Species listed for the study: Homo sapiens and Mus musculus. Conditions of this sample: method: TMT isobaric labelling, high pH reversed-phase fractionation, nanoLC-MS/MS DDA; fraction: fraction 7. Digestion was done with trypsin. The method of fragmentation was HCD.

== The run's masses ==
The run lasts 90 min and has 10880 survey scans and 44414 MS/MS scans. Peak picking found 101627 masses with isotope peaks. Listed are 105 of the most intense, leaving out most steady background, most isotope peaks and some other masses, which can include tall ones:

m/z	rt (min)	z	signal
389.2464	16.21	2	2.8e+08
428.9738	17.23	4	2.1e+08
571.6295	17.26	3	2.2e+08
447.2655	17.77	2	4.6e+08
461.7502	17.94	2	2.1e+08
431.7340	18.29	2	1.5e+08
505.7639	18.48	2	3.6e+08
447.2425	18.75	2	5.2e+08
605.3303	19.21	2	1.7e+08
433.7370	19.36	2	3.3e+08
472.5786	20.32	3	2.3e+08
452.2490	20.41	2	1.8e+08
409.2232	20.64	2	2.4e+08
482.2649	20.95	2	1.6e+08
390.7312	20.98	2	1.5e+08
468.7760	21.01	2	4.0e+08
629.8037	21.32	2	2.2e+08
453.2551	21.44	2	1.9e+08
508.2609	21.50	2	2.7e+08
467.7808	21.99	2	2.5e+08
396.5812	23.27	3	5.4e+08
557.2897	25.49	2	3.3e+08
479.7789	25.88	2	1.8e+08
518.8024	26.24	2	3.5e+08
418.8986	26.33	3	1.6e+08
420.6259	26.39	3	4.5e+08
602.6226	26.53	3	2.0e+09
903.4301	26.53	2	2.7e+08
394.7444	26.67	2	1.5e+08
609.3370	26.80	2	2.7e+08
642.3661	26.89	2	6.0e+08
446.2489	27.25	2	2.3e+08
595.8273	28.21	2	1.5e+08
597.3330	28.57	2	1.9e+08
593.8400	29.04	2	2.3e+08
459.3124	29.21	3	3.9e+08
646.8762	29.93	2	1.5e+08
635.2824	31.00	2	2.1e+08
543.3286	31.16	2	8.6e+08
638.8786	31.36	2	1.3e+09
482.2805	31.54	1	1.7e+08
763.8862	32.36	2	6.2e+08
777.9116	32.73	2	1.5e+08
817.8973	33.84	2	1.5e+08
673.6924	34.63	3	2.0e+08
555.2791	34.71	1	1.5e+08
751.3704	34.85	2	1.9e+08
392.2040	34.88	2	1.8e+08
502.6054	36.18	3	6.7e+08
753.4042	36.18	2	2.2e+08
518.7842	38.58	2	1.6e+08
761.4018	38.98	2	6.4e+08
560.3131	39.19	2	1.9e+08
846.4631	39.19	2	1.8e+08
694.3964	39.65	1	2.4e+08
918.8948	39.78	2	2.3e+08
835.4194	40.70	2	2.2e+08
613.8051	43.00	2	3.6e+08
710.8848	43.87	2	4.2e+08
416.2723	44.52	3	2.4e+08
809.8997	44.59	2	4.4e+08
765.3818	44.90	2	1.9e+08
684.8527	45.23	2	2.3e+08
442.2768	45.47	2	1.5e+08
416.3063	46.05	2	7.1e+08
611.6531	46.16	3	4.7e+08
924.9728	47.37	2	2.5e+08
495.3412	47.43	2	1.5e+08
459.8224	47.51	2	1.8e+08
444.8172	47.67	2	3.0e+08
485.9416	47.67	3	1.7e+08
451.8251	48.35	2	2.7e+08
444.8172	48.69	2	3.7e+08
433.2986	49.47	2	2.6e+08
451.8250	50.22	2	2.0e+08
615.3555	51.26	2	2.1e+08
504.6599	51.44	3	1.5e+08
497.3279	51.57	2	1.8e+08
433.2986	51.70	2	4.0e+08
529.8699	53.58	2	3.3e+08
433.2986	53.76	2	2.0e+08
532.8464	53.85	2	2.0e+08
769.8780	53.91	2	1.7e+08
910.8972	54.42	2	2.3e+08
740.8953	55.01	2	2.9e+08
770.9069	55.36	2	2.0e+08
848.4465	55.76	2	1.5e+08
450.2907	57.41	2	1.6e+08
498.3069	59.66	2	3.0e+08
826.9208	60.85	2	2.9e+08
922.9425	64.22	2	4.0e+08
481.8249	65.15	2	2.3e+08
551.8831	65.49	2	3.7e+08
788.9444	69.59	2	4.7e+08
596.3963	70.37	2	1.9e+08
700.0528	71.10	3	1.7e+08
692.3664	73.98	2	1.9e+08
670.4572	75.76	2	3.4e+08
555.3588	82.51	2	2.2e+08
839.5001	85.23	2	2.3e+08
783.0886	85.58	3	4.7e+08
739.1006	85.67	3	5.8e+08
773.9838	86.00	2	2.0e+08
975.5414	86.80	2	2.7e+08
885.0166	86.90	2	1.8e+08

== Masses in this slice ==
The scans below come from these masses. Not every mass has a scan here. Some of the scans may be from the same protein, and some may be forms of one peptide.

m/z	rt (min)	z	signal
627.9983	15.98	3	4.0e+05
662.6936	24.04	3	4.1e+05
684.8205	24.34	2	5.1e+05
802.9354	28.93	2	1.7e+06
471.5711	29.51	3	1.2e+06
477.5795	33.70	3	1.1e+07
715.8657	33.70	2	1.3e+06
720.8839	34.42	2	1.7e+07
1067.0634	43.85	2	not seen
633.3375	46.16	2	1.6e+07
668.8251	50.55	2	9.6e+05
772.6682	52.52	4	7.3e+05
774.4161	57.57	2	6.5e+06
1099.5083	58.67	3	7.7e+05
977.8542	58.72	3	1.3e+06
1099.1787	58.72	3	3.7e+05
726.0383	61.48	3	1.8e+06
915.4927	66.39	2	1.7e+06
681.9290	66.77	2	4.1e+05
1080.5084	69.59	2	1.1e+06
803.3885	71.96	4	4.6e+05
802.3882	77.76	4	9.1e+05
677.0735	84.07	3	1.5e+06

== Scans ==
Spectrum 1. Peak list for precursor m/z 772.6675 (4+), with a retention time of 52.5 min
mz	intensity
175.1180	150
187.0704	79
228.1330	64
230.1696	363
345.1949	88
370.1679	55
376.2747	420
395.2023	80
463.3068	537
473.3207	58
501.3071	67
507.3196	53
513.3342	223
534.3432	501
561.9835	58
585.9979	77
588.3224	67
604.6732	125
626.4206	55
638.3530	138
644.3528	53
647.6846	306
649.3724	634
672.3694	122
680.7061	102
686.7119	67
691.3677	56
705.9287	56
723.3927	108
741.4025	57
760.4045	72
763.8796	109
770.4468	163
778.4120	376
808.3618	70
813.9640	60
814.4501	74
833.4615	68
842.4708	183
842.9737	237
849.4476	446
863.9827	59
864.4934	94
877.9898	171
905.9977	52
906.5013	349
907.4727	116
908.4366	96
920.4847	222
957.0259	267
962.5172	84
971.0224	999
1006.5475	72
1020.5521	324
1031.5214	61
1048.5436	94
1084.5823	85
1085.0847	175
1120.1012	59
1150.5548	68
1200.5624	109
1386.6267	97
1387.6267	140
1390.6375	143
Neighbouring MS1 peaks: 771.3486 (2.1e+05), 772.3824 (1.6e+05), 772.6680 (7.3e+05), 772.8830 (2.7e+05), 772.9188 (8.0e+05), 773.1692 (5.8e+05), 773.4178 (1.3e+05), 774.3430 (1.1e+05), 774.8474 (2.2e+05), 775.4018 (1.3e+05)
Interpreted peaks:
971.0224	b15++
649.3724	y4
463.3068	y2
534.3432	y3
849.4476	y6
376.2747	y1
778.4120	y5
230.1696	cleaved tag
906.5013	b14++
1020.5521	b16++
647.6846	b15+++
842.9737	b12++ isotope
920.4847	y7
842.4708	b12++
1085.0847	b17++ isotope
877.9898	b13++
770.4468	b10++
604.6732	b14+++
723.3927	b17+++
680.7061	b16+++
1048.5436	y8
1084.5823	b17++
962.5172	b15-NH3++
187.0704	int(GE)
760.4045	y5-H2O
833.4615	b12-H2O++
501.3071	b4++
228.1330	int(VQ)
1031.5214	y8-NH3
813.9640	b11++
1120.1012	b18++
561.9835	b12+++
705.9287	b9++
644.3528	b3
Top candidate: [+229.1629]-REEK[+229.1629]PGAALESGAGEVQAAEDASK[+229.1629] (0.99)

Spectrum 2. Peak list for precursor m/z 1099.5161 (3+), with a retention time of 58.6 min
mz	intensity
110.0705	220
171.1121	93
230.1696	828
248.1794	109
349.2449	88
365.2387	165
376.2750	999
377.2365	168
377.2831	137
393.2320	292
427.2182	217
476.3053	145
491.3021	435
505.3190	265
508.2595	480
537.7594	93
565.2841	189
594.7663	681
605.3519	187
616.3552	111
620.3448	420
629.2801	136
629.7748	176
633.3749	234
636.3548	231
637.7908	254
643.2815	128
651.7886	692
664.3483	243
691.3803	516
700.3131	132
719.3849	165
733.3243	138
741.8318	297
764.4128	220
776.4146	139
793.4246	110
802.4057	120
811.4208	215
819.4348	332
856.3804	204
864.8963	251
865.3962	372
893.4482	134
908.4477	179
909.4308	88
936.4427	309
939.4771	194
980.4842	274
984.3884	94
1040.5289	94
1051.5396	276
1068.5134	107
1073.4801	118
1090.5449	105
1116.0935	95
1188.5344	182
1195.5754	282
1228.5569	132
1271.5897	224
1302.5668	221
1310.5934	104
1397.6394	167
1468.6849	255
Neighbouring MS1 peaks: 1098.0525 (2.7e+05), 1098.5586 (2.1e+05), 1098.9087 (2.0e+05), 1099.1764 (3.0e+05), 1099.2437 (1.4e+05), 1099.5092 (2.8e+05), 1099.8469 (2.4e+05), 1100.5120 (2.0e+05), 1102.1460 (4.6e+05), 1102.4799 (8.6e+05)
Interpreted peaks:
376.2750	y1
230.1696	cleaved tag
651.7886	b9++
594.7663	b8++
865.3962	b13++ isotope
936.4427	b6
741.8318	b11-H2O++
1195.5754	y8
980.4842	y6
505.3190	y2
1468.6849	y11
864.8963	b13++
633.3749	y3
1302.5668	b9
764.4128	y4
110.0705	imm H
427.2182	int(PTLD)
856.3804	b13-NH3++
605.3519	b3
1188.5344	b8
908.4477	a6
377.2365	b1
1397.6394	y10
719.3849	b4
476.3053	b2
776.4146	b5
893.4482	y5
700.3131	b10++
643.2815	b9-NH3++
616.3552	y3-NH3
1090.5449	y7-H2O
1310.5934	y9
171.1121	int(VA)
349.2449	a1
Top candidate: [+229.1629]-FVENGC[+57.0215]HDNPTLDVASDSQSEMQEK[+229.1629] as its M+1 isotope (0.99)

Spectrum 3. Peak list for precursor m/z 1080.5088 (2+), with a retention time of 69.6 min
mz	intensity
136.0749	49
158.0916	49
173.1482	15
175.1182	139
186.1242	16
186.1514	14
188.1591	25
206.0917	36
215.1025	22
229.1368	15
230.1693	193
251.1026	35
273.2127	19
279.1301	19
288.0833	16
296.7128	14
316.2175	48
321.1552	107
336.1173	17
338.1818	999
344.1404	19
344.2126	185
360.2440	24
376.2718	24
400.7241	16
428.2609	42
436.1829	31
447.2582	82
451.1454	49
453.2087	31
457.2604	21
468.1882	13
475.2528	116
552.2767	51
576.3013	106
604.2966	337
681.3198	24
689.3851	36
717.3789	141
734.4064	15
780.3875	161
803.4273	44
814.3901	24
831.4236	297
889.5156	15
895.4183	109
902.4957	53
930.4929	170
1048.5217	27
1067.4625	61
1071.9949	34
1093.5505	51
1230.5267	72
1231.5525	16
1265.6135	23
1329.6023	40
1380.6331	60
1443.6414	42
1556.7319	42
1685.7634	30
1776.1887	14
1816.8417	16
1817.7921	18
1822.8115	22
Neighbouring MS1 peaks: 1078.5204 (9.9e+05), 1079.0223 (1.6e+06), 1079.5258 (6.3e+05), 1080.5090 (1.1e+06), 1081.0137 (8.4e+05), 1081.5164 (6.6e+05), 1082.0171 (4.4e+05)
Interpreted peaks:
338.1818	y2
604.2966	b3
831.4236	b5
230.1693	cleaved tag
344.2126	b1
930.4929	b6
780.3875	y6
717.3789	b4
175.1182	y1
475.2528	b2
895.4183	y7
321.1552	y2-NH3
576.3013	a3
447.2582	a2
1230.5267	y10
1067.4625	y9
1380.6331	b10
902.4957	a6
552.2767	y4
1093.5505	b7
451.1454	int(YGDD)
158.0916	y1-NH3
136.0749	imm Y
316.2175	a1
803.4273	a5
1556.7319	y13
1443.6414	y12
1329.6023	y11
689.3851	a4
1071.9949	prec-NH3++
453.2087	y3
436.1829	y3-NH3
1685.7634	y14
681.3198	y5
814.3901	b5-NH3
1265.6135	b9
215.1025	int(DV)
336.1173	int(YGD)
288.0833	int(GDD)
Top candidate: [+229.1629]-NMELNVYGDDVEVDYR (0.99)

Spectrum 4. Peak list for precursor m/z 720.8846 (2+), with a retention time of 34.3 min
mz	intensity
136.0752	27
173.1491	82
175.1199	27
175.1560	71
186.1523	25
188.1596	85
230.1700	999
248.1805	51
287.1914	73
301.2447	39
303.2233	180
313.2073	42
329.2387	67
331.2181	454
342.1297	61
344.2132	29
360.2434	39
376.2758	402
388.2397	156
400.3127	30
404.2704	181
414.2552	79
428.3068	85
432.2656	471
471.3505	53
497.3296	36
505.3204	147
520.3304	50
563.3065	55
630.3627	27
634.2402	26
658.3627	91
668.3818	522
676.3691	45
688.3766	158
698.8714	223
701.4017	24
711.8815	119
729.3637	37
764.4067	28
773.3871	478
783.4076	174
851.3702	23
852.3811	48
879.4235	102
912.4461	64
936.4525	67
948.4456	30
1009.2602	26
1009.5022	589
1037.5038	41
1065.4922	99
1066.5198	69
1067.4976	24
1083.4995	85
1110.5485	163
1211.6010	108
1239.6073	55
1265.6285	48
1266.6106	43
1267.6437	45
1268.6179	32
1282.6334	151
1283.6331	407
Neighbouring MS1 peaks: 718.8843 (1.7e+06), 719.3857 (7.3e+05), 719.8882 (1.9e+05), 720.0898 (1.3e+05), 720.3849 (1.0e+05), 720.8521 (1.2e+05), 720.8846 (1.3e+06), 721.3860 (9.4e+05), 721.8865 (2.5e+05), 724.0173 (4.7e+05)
Interpreted peaks:
230.1700	cleaved tag
1009.5022	y6
668.3818	y3
773.3871	b5
432.2656	b2
331.2181	b1
376.2758	y1
404.2704	a2
303.2233	a1
783.4076	y4
1110.5485	y7
505.3204	y2
711.8815	prec-H2O++
1065.4922	b7
658.3627	b4
414.2552	b2-H2O
936.4525	b6
912.4461	y5
342.1297	int(PED)
1037.5038	a7
630.3627	a4
136.0752	imm Y
634.2402	int(PEDYE)
Top candidate: [+229.1629]-TTPEDYEK[+229.1629] (0.99)

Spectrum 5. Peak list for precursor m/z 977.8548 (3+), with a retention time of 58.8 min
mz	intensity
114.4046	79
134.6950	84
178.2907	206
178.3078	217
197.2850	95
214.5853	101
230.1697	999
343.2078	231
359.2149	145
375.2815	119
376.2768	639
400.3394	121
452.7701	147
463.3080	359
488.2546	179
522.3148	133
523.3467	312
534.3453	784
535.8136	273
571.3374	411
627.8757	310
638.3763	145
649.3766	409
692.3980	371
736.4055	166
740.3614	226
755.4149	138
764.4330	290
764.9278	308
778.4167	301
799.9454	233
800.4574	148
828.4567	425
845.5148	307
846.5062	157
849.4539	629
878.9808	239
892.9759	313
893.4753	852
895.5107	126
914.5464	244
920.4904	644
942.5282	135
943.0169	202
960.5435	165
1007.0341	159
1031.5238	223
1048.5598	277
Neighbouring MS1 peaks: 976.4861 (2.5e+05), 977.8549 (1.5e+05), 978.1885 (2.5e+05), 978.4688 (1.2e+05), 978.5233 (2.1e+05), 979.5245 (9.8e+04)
Against scan 1, the neutral mass is about 156.10 Da lighter. Shared peaks include scan 1's y1, y2, y3, y4, y5, y6, y7 and y8. Moved by the same mass, divided by the ion's charge: scan 1's b3 to 488.2546 (b2 here), b9++ to 627.8757 (b8++ here), b10++ to 692.3980 (b9++ here), b12++ to 764.4330 (b11++ here), b13++ to 799.9454 (b12++ here).
Interpreted peaks:
230.1697	cleaved tag
534.3453	y3
920.4904	y7
376.2768	y1
849.4539	y6
828.4567	b13++
571.3374	b7++
649.3766	y4
692.3980	b9++
463.3080	y2
892.9759	b14++
627.8757	b8++
764.9278	b11++ isotope
845.5148	b3
778.4167	y5
764.4330	b11++
1048.5598	y8
535.8136	b6++
799.9454	b12++
1031.5238	y8-NH3
488.2546	b2
359.2149	b1
755.4149	b11-H2O++
Top candidate: [+229.1629]-EEK[+229.1629]PGAALESGAGEVQAAEDASK[+229.1629] (0.99)

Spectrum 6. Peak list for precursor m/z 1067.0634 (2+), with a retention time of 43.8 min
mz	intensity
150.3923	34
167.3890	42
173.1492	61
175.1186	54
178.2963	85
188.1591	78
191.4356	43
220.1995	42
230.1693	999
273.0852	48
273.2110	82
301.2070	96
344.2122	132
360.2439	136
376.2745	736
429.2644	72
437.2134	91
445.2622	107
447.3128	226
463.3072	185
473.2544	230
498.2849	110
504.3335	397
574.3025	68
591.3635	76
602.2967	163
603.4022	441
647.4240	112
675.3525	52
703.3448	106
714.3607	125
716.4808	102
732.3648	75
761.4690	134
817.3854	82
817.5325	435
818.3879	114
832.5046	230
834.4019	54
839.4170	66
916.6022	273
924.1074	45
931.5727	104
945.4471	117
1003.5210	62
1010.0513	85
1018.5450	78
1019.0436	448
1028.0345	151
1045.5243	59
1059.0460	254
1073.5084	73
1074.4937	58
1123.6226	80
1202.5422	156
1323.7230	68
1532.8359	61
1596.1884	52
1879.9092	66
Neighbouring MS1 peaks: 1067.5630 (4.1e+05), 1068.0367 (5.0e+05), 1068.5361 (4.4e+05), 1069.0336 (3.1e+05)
Interpreted peaks:
230.1693	cleaved tag
376.2745	y1
473.2544	b2
832.5046	y6
447.3128	y2
602.2967	b3
1202.5422	b8
761.4690	y5
344.2122	b1
945.4471	b6
647.4240	y4
445.2622	a2
703.3448	b4
931.5727	y7
817.3854	b5
1073.5084	b7
574.3025	a3
675.3525	a4
Top candidate: [+229.1629]-NEETNQQEVANSLAK[+229.1629] (0.99)

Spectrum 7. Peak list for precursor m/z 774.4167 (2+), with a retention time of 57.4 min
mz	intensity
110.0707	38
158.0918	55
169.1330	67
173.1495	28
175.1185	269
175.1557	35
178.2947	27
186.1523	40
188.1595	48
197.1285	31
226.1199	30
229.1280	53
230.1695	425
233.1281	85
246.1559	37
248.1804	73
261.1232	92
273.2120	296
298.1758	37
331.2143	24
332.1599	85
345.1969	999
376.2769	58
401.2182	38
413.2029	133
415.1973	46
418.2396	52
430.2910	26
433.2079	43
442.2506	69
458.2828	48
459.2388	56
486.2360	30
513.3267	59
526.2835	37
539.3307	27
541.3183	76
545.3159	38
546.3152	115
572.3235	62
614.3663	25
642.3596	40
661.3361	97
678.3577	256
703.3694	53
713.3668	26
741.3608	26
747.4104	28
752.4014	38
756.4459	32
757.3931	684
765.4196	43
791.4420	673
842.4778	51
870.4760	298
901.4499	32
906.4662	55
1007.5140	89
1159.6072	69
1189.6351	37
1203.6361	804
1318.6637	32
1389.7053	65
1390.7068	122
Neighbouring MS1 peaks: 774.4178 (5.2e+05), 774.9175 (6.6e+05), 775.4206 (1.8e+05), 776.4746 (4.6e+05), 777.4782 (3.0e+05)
Interpreted peaks:
345.1969	b1
1203.6361	y11
757.3931	b5
791.4420	y7
230.1695	cleaved tag
870.4760	b6
175.1185	y1
678.3577	y6
413.2029	int(PVTD)
661.3361	y6-NH3
261.1232	int(PY)
1007.5140	y9
332.1599	int(PYA)
233.1281	int(PY-CO)
541.3183	b3
442.2506	b2
169.1330	int(PV-CO)
513.3267	a3
158.0918	y1-NH3
906.4662	y8
229.1280	y2-NH3
418.2396	y4
842.4778	a6
433.2079	int(PYAT)
642.3596	b4
401.2182	y4-NH3
298.1758	int(PVT)
526.2835	int(PVTDI)
246.1559	y2
197.1285	int(PV)
614.3663	a4
Top candidate: [+229.1629]-DPVTDIPYATAR (0.99)

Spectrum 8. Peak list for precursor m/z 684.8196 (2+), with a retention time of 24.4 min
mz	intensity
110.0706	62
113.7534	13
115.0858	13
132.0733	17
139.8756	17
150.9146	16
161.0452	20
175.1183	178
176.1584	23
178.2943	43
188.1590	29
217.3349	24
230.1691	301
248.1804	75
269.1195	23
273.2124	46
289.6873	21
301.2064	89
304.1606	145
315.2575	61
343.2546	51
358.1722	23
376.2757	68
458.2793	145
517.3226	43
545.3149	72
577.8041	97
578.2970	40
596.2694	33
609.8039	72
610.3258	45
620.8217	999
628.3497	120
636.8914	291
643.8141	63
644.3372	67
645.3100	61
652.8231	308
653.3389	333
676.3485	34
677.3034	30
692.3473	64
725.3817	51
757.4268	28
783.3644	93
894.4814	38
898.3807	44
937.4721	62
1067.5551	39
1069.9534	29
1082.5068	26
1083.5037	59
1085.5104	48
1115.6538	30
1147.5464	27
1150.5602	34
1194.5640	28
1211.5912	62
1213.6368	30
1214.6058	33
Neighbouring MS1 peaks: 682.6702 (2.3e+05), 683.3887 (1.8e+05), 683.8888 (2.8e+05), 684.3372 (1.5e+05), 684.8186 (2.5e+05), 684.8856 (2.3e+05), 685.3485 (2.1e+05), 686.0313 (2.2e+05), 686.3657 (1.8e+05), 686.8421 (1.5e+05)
Interpreted peaks:
652.8231	prec-CH4SO++
230.1691	cleaved tag
175.1183	y1
458.2793	b2
304.1606	y2
628.3497	b4-CH4SO
545.3149	b3
692.3473	b4
315.2575	a1
343.2546	b1
517.3226	a3
Top candidate: [+229.1629]-LDSM[+15.9949]PM[+15.9949]EER (0.99)

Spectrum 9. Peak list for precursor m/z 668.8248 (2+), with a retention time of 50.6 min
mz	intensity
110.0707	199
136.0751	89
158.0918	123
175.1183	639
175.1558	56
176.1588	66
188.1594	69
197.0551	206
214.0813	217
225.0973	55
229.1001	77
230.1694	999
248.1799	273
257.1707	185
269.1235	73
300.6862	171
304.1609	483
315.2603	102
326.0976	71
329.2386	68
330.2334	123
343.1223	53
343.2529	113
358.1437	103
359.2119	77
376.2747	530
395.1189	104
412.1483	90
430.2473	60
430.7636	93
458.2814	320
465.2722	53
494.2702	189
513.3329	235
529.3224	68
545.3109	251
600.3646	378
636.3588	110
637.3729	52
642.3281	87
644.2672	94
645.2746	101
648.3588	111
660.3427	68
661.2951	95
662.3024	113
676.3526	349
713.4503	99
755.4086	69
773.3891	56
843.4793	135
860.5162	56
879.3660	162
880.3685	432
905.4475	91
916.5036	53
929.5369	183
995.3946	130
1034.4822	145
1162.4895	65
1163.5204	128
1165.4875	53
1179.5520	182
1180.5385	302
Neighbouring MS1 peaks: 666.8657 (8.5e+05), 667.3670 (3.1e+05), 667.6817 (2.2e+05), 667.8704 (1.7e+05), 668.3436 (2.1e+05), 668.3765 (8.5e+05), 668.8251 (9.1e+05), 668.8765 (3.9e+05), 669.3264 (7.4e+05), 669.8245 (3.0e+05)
Compared with scan 8, this peptide measures about 31.99 Da lighter. Shared peaks include that scan's b1, b2, b3, y1 and y2.
Interpreted peaks:
230.1694	cleaved tag
175.1183	y1
304.1609	y2
676.3526	b4
458.2814	b2
545.3109	b3
879.3660	y7
158.0918	y1-NH3
343.2529	b1
648.3588	a4
358.1437	int(PME)
315.2603	a1
661.2951	y5
644.2672	y5-NH3
Top candidate: [+229.1629]-LDSMPMEER (0.98)

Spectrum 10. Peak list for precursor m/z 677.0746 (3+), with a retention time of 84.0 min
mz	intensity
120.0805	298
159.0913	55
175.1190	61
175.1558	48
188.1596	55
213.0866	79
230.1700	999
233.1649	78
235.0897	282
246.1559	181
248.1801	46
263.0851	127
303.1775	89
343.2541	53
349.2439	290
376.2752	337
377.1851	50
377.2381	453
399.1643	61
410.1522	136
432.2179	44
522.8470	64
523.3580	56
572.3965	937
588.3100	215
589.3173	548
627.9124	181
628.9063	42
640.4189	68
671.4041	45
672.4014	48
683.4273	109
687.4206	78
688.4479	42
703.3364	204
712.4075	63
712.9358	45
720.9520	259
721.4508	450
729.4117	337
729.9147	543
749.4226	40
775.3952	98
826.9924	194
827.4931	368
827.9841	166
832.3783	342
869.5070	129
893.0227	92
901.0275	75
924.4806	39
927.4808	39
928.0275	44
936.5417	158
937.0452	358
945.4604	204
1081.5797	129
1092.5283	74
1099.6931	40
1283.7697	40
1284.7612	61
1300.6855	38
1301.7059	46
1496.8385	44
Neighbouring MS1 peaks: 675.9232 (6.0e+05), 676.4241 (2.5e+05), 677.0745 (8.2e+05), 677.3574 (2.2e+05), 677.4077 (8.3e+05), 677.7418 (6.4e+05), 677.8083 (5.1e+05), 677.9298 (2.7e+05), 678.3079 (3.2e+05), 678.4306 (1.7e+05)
Interpreted peaks:
230.1700	cleaved tag
572.3965	y3
589.3173	b3
729.9147	b8++ isotope
377.2381	b1
721.4508	y8++ isotope
827.4931	y10++ isotope
376.2752	y1
729.4117	b8++
120.0805	imm F
349.2439	a1
720.9520	y8++
826.9924	y10++
627.9124	y7++
683.4273	int(PIK[+229.1629]D)
775.3952	b4
687.4206	y4
522.8470	y5++
399.1643	int(PDW)
159.0913	imm W
671.4041	prec-NH3+++
Top candidate: [+229.1629]-FPDWPIK[+229.1629]DPVK[+229.1629] (0.99)

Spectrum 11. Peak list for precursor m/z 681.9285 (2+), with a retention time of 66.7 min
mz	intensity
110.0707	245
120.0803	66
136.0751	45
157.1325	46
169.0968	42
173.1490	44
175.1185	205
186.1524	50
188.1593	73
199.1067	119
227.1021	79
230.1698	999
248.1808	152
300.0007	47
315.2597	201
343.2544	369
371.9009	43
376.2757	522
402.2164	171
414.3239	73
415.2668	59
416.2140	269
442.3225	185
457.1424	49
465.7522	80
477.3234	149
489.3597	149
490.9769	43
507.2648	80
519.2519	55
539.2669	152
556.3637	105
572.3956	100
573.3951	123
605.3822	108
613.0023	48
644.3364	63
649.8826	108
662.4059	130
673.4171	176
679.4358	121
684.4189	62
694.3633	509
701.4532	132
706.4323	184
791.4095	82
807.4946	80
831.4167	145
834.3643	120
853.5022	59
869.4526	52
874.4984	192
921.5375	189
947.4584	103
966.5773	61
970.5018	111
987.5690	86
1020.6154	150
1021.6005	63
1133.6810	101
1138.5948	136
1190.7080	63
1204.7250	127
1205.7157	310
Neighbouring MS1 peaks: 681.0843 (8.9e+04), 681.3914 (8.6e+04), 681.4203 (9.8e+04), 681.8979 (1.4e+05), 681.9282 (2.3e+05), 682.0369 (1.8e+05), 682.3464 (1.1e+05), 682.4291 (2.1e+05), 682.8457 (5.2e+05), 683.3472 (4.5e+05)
Interpreted peaks:
230.1698	cleaved tag
376.2757	y1
343.2544	b1
315.2597	a1
874.4984	b5
921.5375	y5
442.3225	b2
673.4171	prec-NH3++
1020.6154	y6
489.3597	y2
662.4059	y3-NH3
679.4358	y3
556.3637	b3
987.5690	b6
807.4946	y4
414.3239	a2
684.4189	b4
Top candidate: [+229.1629]-LVNQW[+3.9949]IK[+229.1629] (0.90)

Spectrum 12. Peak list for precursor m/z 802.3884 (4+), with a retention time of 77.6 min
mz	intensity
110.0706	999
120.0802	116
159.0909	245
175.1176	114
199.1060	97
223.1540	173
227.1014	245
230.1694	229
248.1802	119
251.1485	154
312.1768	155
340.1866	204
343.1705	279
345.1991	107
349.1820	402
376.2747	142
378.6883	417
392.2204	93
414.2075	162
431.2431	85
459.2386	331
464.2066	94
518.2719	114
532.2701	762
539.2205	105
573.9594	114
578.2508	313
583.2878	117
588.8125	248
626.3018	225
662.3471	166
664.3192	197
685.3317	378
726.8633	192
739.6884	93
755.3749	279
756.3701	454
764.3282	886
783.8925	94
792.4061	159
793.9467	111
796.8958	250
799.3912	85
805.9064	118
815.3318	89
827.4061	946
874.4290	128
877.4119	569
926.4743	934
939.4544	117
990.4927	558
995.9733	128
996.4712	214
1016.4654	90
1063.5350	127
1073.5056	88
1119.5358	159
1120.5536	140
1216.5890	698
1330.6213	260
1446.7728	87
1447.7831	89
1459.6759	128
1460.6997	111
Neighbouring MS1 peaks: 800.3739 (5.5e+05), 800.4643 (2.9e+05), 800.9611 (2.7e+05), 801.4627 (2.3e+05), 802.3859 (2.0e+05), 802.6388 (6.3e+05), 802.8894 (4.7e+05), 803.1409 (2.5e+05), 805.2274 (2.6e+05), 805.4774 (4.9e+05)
Interpreted peaks:
110.0706	imm H
827.4061	b6
926.4743	b7
764.3282	y6
532.2701	b8++
1216.5890	y10
877.4119	y7
990.4927	y8
756.3701	b5
349.1820	y3
685.3317	b4
459.2386	b2
578.2508	y5
755.3749	b12++
1330.6213	y11
796.8958	b13-H2O++
588.8125	b9++
159.0909	imm W
227.1014	int(PE)
230.1694	cleaved tag
626.3018	b15+++
996.4712	b16++ isotope
340.1866	int(PEL)
664.3192	b16+++
726.8633	b11++
223.1540	int(HI-CO)
662.3471	b10++
1119.5358	y9
251.1485	int(HI)
1459.6759	y12
874.4290	b14++
995.9733	b16++
1063.5350	b8
805.9064	b13++
583.2878	b14+++
120.0802	imm F
175.1176	y1
345.1991	b1
199.1060	int(PE-CO)
464.2066	y4
739.6884	b18+++
431.2431	a2
Top candidate: [+229.1629]-DNPEAAVHIFEGTHENPELIWNDSSR (0.99)

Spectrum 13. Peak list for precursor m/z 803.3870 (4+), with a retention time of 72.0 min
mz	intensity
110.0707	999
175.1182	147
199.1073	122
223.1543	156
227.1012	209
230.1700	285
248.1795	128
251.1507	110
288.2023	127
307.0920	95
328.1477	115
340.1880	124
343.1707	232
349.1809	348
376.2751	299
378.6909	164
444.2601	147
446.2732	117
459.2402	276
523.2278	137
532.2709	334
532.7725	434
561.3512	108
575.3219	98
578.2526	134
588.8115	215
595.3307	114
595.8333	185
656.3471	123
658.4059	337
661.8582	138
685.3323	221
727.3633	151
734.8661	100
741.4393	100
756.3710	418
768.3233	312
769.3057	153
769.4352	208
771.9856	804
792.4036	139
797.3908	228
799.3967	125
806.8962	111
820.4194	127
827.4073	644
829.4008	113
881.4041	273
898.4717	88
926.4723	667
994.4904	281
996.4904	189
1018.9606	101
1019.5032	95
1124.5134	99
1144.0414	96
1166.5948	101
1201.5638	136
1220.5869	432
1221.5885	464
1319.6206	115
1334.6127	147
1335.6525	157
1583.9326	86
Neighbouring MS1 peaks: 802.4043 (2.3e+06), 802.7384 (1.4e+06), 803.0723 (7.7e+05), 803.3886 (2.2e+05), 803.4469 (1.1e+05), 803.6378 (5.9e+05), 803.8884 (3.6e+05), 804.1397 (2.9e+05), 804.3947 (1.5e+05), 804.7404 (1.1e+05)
Against scan 12, this peptide measures about 3.99 Da heavier. Recurring here: scan 12's b5, b6, b7, b8++, b9++, y1, y3 and y5. Moved by the same mass: that scan's y6 to 768.3233, y7 to 881.4041, y8 to 994.4904, y10 to 1220.5869, y11 to 1334.6127.
Interpreted peaks:
110.0707	imm H
926.4723	b7
827.4073	b6
1221.5885	y10 isotope
532.7725	b8++ isotope
1220.5869	y10
756.3710	b5
349.1809	y3
532.2709	b8++
768.3233	y6
230.1700	cleaved tag
994.4904	y8
459.2402	b2
881.4041	y7
797.3908	b13-NH3++
685.3323	b4
588.8115	b9++
227.1012	int(PE)
223.1543	int(HI-CO)
1334.6127	y11
175.1182	y1
578.2526	y5
340.1880	int(PEL)
199.1073	int(PE-CO)
1319.6206	y23-NH3++
251.1507	int(HI)
Top candidate: [+229.1629]-DNPEAAVHIFEGTHENPELIW[+3.9949]NDSSR (0.90)

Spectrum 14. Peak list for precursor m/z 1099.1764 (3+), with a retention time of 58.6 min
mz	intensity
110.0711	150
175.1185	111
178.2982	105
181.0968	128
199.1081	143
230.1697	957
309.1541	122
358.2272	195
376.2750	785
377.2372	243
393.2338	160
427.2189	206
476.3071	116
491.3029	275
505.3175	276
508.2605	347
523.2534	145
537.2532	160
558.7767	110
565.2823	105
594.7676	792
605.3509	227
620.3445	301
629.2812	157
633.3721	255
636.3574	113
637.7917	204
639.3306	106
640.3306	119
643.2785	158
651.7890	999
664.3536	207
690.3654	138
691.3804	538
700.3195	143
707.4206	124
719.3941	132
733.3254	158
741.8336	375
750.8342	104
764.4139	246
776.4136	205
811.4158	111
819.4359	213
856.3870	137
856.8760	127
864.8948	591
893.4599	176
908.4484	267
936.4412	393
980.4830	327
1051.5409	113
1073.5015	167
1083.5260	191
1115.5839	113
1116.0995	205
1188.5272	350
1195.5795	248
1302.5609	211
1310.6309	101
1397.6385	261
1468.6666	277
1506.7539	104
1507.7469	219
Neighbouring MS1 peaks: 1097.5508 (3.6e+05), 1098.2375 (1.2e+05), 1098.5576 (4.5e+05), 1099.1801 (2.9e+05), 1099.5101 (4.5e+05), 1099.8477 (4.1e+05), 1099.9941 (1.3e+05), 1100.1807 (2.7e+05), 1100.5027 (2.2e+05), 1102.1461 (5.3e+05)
Interpreted peaks:
651.7890	b9++
230.1697	cleaved tag
594.7676	b8++
376.2750	y1
864.8948	b13++
936.4412	b6
741.8336	b11-H2O++
1188.5272	b8
980.4830	y6
1468.6666	y11
505.3175	y2
908.4484	a6
1397.6385	y10
633.3721	y3
1195.5795	y8
764.4139	y4
377.2372	b1
605.3509	b3
1302.5609	b9
427.2189	int(PTLD)
776.4136	b5
893.4599	y5
1073.5015	b7
537.2532	b7++
643.2785	b9-NH3++
110.0711	imm H
199.1081	int(PT)
700.3195	b10++
856.3870	b13-NH3++
719.3941	b4
181.0968	int(PT-H2O)
476.3071	b2
750.8342	b11++
Top candidate: [+229.1629]-FVENGC[+57.0215]HDNPTLDVASDSQSEMQEK[+229.1629] (0.99)

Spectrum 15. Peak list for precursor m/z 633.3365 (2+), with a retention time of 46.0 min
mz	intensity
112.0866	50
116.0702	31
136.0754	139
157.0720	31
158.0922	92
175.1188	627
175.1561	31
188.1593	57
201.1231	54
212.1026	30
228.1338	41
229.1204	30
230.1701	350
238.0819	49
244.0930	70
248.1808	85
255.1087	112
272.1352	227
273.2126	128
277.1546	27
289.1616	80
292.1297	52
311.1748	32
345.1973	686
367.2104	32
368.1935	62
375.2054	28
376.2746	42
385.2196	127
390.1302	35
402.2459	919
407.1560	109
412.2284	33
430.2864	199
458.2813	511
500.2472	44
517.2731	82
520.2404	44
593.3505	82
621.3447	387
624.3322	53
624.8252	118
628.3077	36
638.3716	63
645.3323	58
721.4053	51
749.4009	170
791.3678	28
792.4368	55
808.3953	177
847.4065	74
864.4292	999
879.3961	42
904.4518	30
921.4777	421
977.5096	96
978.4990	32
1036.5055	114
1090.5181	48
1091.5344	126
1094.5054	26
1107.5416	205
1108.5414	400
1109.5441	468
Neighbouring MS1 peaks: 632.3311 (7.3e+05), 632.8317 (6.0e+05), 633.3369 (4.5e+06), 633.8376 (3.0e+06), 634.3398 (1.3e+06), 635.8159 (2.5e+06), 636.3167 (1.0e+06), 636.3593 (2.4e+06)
Interpreted peaks:
864.4292	b5
402.2459	y3
345.1973	b1
175.1188	y1
458.2813	b2
921.4777	y7
621.3447	b3
230.1701	cleaved tag
272.1352	y2-NH3
430.2864	a2
808.3953	y6
749.4009	b4
136.0754	imm Y
385.2196	y3-NH3
624.8252	prec-NH3++
407.1560	int(YQD)
977.5096	b6
158.0922	y1-NH3
517.2731	y4
593.3505	a3
289.1616	y2
847.4065	b5-NH3
244.0930	int(QD)
645.3323	y5
201.1231	int(DL-CO)
624.3322	prec-H2O++
292.1297	int(YQ)
721.4053	a4
112.0866	imm R-NH3
520.2404	int(IYQD)
500.2472	y4-NH3
228.1338	int(LN)
628.3077	y5-NH3
229.1204	int(DL)
904.4518	y7-NH3
791.3678	y6-NH3
277.1546	int(IY)
Top candidate: [+229.1629]-DIYQDLNR (0.99)

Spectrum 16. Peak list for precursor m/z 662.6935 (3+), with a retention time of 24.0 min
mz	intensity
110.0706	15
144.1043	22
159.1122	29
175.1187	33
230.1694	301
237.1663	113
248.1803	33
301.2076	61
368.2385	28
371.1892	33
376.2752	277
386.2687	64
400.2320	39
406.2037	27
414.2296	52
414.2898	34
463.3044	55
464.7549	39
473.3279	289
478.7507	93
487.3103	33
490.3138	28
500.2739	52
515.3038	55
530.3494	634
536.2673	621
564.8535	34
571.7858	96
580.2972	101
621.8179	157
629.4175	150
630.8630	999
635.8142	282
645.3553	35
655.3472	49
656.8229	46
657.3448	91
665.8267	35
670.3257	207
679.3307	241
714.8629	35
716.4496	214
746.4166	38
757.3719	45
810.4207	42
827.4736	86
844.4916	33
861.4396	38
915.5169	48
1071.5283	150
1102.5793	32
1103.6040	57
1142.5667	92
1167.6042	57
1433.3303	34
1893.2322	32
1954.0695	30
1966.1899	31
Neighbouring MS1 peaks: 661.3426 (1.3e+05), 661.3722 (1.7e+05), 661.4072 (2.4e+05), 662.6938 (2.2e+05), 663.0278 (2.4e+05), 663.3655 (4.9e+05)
Interpreted peaks:
530.3494	y3
536.2673	b7++
230.1694	cleaved tag
473.3279	y2
635.8142	b9++
376.2752	y1
679.3307	b10++
716.4496	y5
670.3257	b10-H2O++
629.4175	y4
1071.5283	b7
237.1663	y2++
571.7858	b8++
478.7507	b6++
1142.5667	b8
386.2687	b1
414.2296	b5++
757.3719	b12++
810.4207	b5-NH3
Top candidate: [+229.1629]-RPSQEEDAQSVGPK[+229.1629] (0.99)

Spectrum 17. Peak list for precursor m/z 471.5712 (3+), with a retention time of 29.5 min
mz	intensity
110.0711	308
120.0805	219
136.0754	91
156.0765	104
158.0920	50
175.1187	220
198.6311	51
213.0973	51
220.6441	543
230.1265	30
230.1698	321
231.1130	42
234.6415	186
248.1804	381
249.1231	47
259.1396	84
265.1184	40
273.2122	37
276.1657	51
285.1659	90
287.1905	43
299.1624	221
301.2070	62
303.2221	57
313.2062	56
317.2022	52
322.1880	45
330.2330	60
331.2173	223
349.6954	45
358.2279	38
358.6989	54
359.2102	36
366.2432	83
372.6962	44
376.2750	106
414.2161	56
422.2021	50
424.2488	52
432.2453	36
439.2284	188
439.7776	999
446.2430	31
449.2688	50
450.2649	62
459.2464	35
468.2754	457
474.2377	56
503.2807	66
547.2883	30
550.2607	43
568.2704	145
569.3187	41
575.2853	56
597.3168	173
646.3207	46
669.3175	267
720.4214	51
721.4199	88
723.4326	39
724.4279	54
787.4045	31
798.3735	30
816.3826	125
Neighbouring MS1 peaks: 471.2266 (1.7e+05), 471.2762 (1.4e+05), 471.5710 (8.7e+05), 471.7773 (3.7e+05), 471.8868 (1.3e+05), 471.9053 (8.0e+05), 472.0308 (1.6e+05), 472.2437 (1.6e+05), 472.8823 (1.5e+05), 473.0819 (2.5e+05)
Interpreted peaks:
468.2754	b2
230.1698	cleaved tag
110.0711	imm H
669.3175	y5
331.2173	b1
299.1624	b3++
175.1187	y1
120.0805	imm F
439.2284	y3
234.6415	b2++
597.3168	b3
568.2704	y4
816.3826	y6
136.0754	imm Y
259.1396	y2-NH3
450.2649	b2-H2O
303.2221	a1
414.2161	b5-H2O++
276.1657	y2
158.0920	y1-NH3
422.2021	y3-NH3
249.1231	int(FT)
372.6962	b4++
550.2607	y4-H2O
231.1130	int(FT-H2O)
569.3187	a3
265.1184	int(YT)
798.3735	y6-H2O
Top candidate: [+229.1629]-THEFTEYTR (0.99)

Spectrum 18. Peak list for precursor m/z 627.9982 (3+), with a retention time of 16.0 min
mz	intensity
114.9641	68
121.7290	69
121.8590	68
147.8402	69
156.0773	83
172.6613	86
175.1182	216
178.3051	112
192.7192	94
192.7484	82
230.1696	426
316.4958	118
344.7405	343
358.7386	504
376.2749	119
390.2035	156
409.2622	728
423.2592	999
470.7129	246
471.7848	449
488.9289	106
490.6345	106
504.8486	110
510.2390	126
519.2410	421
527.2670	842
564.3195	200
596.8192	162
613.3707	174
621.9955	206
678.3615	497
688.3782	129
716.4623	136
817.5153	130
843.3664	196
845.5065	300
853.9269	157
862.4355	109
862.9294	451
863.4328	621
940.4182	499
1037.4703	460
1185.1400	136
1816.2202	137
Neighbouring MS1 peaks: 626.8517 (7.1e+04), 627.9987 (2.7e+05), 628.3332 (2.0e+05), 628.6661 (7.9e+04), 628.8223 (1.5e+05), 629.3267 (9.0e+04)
Interpreted peaks:
423.2592	b3++
527.2670	y5
358.7386	b2++
940.4182	y10
678.3615	b9++
1037.4703	y11
471.7848	b4++
230.1696	cleaved tag
519.2410	y11++
845.5065	b3
470.7129	y10++
175.1182	y1
621.9955	prec-H2O+++
843.3664	y9
390.2035	y4
716.4623	b2
817.5153	a3
510.2390	y5-NH3
Top candidate: [+229.1629]-K[+229.1629]EEPPGGSDHSGAR (0.99)

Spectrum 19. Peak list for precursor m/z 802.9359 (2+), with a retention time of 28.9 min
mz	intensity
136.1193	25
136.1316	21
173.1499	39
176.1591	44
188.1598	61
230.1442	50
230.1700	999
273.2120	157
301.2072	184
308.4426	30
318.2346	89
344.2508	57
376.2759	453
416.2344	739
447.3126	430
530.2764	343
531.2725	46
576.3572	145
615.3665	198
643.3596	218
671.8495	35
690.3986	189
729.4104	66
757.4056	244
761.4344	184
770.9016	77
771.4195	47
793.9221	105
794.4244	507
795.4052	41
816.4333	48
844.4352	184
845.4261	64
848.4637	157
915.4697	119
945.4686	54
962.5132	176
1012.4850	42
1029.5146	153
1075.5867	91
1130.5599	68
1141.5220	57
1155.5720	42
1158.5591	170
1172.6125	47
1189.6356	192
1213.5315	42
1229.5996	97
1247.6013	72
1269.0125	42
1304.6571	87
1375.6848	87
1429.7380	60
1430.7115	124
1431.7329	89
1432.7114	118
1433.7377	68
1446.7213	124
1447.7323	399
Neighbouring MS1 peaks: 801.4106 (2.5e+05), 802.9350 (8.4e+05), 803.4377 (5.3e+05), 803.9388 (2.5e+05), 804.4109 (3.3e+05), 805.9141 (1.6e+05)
Interpreted peaks:
230.1700	cleaved tag
416.2344	b2
794.4244	prec-NH3++
376.2759	y1
447.3126	y2
530.2764	b3
757.4056	b5
643.3596	b4
615.3665	a4
1189.6356	y9
690.3986	y4
844.4352	b6
761.4344	y5
301.2072	b1
962.5132	y7
1158.5591	b9
848.4637	y6
273.2120	a1
1029.5146	b8
576.3572	y3
915.4697	b7
793.9221	prec-H2O++
1229.5996	b10
1075.5867	y8
1304.6571	y10
1130.5599	a9
729.4104	a5
1141.5220	b9-NH3
1172.6125	y9-NH3
1012.4850	b8-NH3
Top candidate: [+229.1629]-ADNLNSANEAK[+229.1629] (0.99)

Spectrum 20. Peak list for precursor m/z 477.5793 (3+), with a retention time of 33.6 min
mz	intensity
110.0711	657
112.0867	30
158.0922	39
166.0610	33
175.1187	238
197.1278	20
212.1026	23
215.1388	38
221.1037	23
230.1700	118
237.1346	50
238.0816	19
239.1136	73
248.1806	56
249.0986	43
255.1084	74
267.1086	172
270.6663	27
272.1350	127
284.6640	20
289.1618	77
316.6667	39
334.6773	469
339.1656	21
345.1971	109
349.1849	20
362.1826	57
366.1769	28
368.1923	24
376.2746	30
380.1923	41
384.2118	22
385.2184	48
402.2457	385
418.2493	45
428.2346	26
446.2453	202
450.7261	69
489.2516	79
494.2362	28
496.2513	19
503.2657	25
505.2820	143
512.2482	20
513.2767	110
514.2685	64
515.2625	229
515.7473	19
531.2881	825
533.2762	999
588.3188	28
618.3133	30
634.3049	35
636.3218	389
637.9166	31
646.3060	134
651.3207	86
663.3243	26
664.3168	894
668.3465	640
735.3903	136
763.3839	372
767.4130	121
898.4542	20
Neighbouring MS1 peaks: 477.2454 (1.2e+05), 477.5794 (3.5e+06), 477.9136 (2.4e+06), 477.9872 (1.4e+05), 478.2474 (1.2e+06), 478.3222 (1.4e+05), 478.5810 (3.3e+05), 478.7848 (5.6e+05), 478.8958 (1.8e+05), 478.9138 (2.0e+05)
Interpreted peaks:
533.2762	b3
664.3168	b4
531.2881	y4
110.0711	imm H
668.3465	y5
334.6773	y5++
636.3218	a4
402.2457	y3
763.3839	b5
175.1187	y1
515.2625	b3-H2O
446.2453	b2
267.1086	int(HE)
505.2820	a3
735.3903	a5
646.3060	b4-H2O
272.1350	y2-NH3
767.4130	y6
230.1700	cleaved tag
513.2767	y4-H2O
345.1971	b1
651.3207	y5-NH3
289.1618	y2
239.1136	int(HE-CO)
450.7261	b6++
362.1826	int(HEL-H2O)
237.1346	int(VH)
385.2184	y3-NH3
418.2493	a2
249.0986	int(HE-H2O)
380.1923	int(HEL)
158.0922	y1-NH3
112.0867	imm R-NH3
494.2362	int(HELN)
366.1769	int(VHE)
428.2346	b2-H2O
384.2118	y6++
898.4542	y7
Top candidate: [+229.1629]-DTSMVHELNR (0.99)

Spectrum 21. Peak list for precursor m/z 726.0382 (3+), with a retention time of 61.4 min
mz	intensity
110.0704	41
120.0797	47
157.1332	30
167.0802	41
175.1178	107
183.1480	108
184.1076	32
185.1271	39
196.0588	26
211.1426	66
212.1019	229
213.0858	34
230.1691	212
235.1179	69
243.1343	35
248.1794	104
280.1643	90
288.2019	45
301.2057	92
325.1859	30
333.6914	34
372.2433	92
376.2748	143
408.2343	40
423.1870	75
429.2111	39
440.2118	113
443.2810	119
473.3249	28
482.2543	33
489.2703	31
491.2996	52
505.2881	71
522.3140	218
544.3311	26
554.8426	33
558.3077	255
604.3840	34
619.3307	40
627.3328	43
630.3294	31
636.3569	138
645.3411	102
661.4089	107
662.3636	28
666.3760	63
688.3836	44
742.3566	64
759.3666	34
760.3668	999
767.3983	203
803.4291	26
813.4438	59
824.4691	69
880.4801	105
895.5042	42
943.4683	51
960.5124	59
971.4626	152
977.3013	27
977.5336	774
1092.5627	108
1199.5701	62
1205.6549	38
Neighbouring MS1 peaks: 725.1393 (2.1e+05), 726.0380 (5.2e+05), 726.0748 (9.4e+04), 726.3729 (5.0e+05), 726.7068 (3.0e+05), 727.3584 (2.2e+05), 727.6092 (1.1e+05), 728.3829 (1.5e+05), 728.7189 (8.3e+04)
Interpreted peaks:
760.3668	b6
977.5336	y8
558.3077	b4
212.1019	int(PN)
522.3140	y4
230.1691	cleaved tag
767.3983	y6
971.4626	b8
636.3569	y5
443.2810	b3
440.2118	int(DPNL)
1092.5627	y9
183.1480	int(PL-CO)
175.1178	y1
880.4801	y7
645.3411	b5
301.2057	b1
372.2433	b2
505.2881	y4-NH3
235.1179	int(PH)
211.1426	int(PL)
742.3566	b6-H2O
1199.5701	b10
960.5124	y8-NH3
943.4683	a8
288.2019	y2
627.3328	b5-H2O
110.0704	imm H
408.2343	y3-NH3
619.3307	y5-NH3
1205.6549	y10
213.0858	int(DP)
184.1076	int(PN-CO)
489.2703	y8++
325.1859	int(PNL)
Top candidate: [+229.1629]-AAADSDPNLDPLMNPHIR (0.99)

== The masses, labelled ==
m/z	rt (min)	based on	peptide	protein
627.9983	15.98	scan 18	[+229.1629]-K[+229.1629]EEPPGGSDHSGAR	Amer2
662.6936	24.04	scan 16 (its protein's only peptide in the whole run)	[+229.1629]-RPSQEEDAQSVGPK[+229.1629]	Cry1 (rests on one peptide)
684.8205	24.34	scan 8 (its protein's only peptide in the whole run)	[+229.1629]-LDSM[+15.9949]PM[+15.9949]EER	Sdad1 (rests on one peptide)
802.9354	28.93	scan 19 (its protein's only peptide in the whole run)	[+229.1629]-ADNLNSANEAK[+229.1629]	Znf280d (rests on one peptide)
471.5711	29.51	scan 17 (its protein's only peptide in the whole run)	[+229.1629]-THEFTEYTR	Znf711 (rests on one peptide)
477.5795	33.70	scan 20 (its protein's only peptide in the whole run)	[+229.1629]-DTSMVHELNR	Sec61a2 (rests on one peptide)
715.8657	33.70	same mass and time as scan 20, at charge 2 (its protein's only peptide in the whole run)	[+229.1629]-DTSMVHELNR	Sec61a2 (rests on one peptide)
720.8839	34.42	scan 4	[+229.1629]-TTPEDYEK[+229.1629]	Nmral1
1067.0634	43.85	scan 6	[+229.1629]-NEETNQQEVANSLAK[+229.1629]	Dnajc13
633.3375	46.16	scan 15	[+229.1629]-DIYQDLNR	Msh2
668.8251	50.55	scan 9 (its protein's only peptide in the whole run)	[+229.1629]-LDSMPMEER	Sdad1 (rests on one peptide)
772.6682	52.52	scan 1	[+229.1629]-REEK[+229.1629]PGAALESGAGEVQAAEDASK[+229.1629]	Amer2
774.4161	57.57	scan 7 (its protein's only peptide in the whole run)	[+229.1629]-DPVTDIPYATAR	Vps72 (rests on one peptide)
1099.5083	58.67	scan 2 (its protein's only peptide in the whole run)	[+229.1629]-FVENGC[+57.0215]HDNPTLDVASDSQSEMQEK[+229.1629] as its M+1 isotope	Podxl2 (rests on one peptide)
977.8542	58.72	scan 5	[+229.1629]-EEK[+229.1629]PGAALESGAGEVQAAEDASK[+229.1629]	Amer2
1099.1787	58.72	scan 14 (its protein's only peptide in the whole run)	[+229.1629]-FVENGC[+57.0215]HDNPTLDVASDSQSEMQEK[+229.1629]	Podxl2 (rests on one peptide)
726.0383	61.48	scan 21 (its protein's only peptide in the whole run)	[+229.1629]-AAADSDPNLDPLMNPHIR	Zfpl1 (rests on one peptide)
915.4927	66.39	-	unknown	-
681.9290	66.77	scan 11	[+229.1629]-LVNQW[+3.9949]IK[+229.1629]	Msh2
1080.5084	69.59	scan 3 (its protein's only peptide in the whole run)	[+229.1629]-NMELNVYGDDVEVDYR	Pigk (rests on one peptide)
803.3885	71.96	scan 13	[+229.1629]-DNPEAAVHIFEGTHENPELIW[+3.9949]NDSSR	Dnajc13
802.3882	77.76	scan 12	[+229.1629]-DNPEAAVHIFEGTHENPELIWNDSSR	Dnajc13
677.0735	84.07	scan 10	[+229.1629]-FPDWPIK[+229.1629]DPVK[+229.1629]	Dnajc13

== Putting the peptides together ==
- Scans 1, 5 and 18: 3 peptides of APC membrane recruitment protein 2 (Amer2, Q8CCJ4). These scans cover residues 115-128 and 299-322 of its 672 residues.
- Scans 6, 10, 12 and 13: 3 peptides of DnaJ heat shock protein family (Hsp40) member C13 (Dnajc13, D4AFX7). These scans cover residues 1272-1282, 1571-1585 and 1915-1940 of its 2248 residues.
- Scans 11 and 15: 2 peptides of DNA mismatch repair protein Msh2 (Msh2, P43247). These scans cover residues 236-243 and 341-347 of its 935 residues.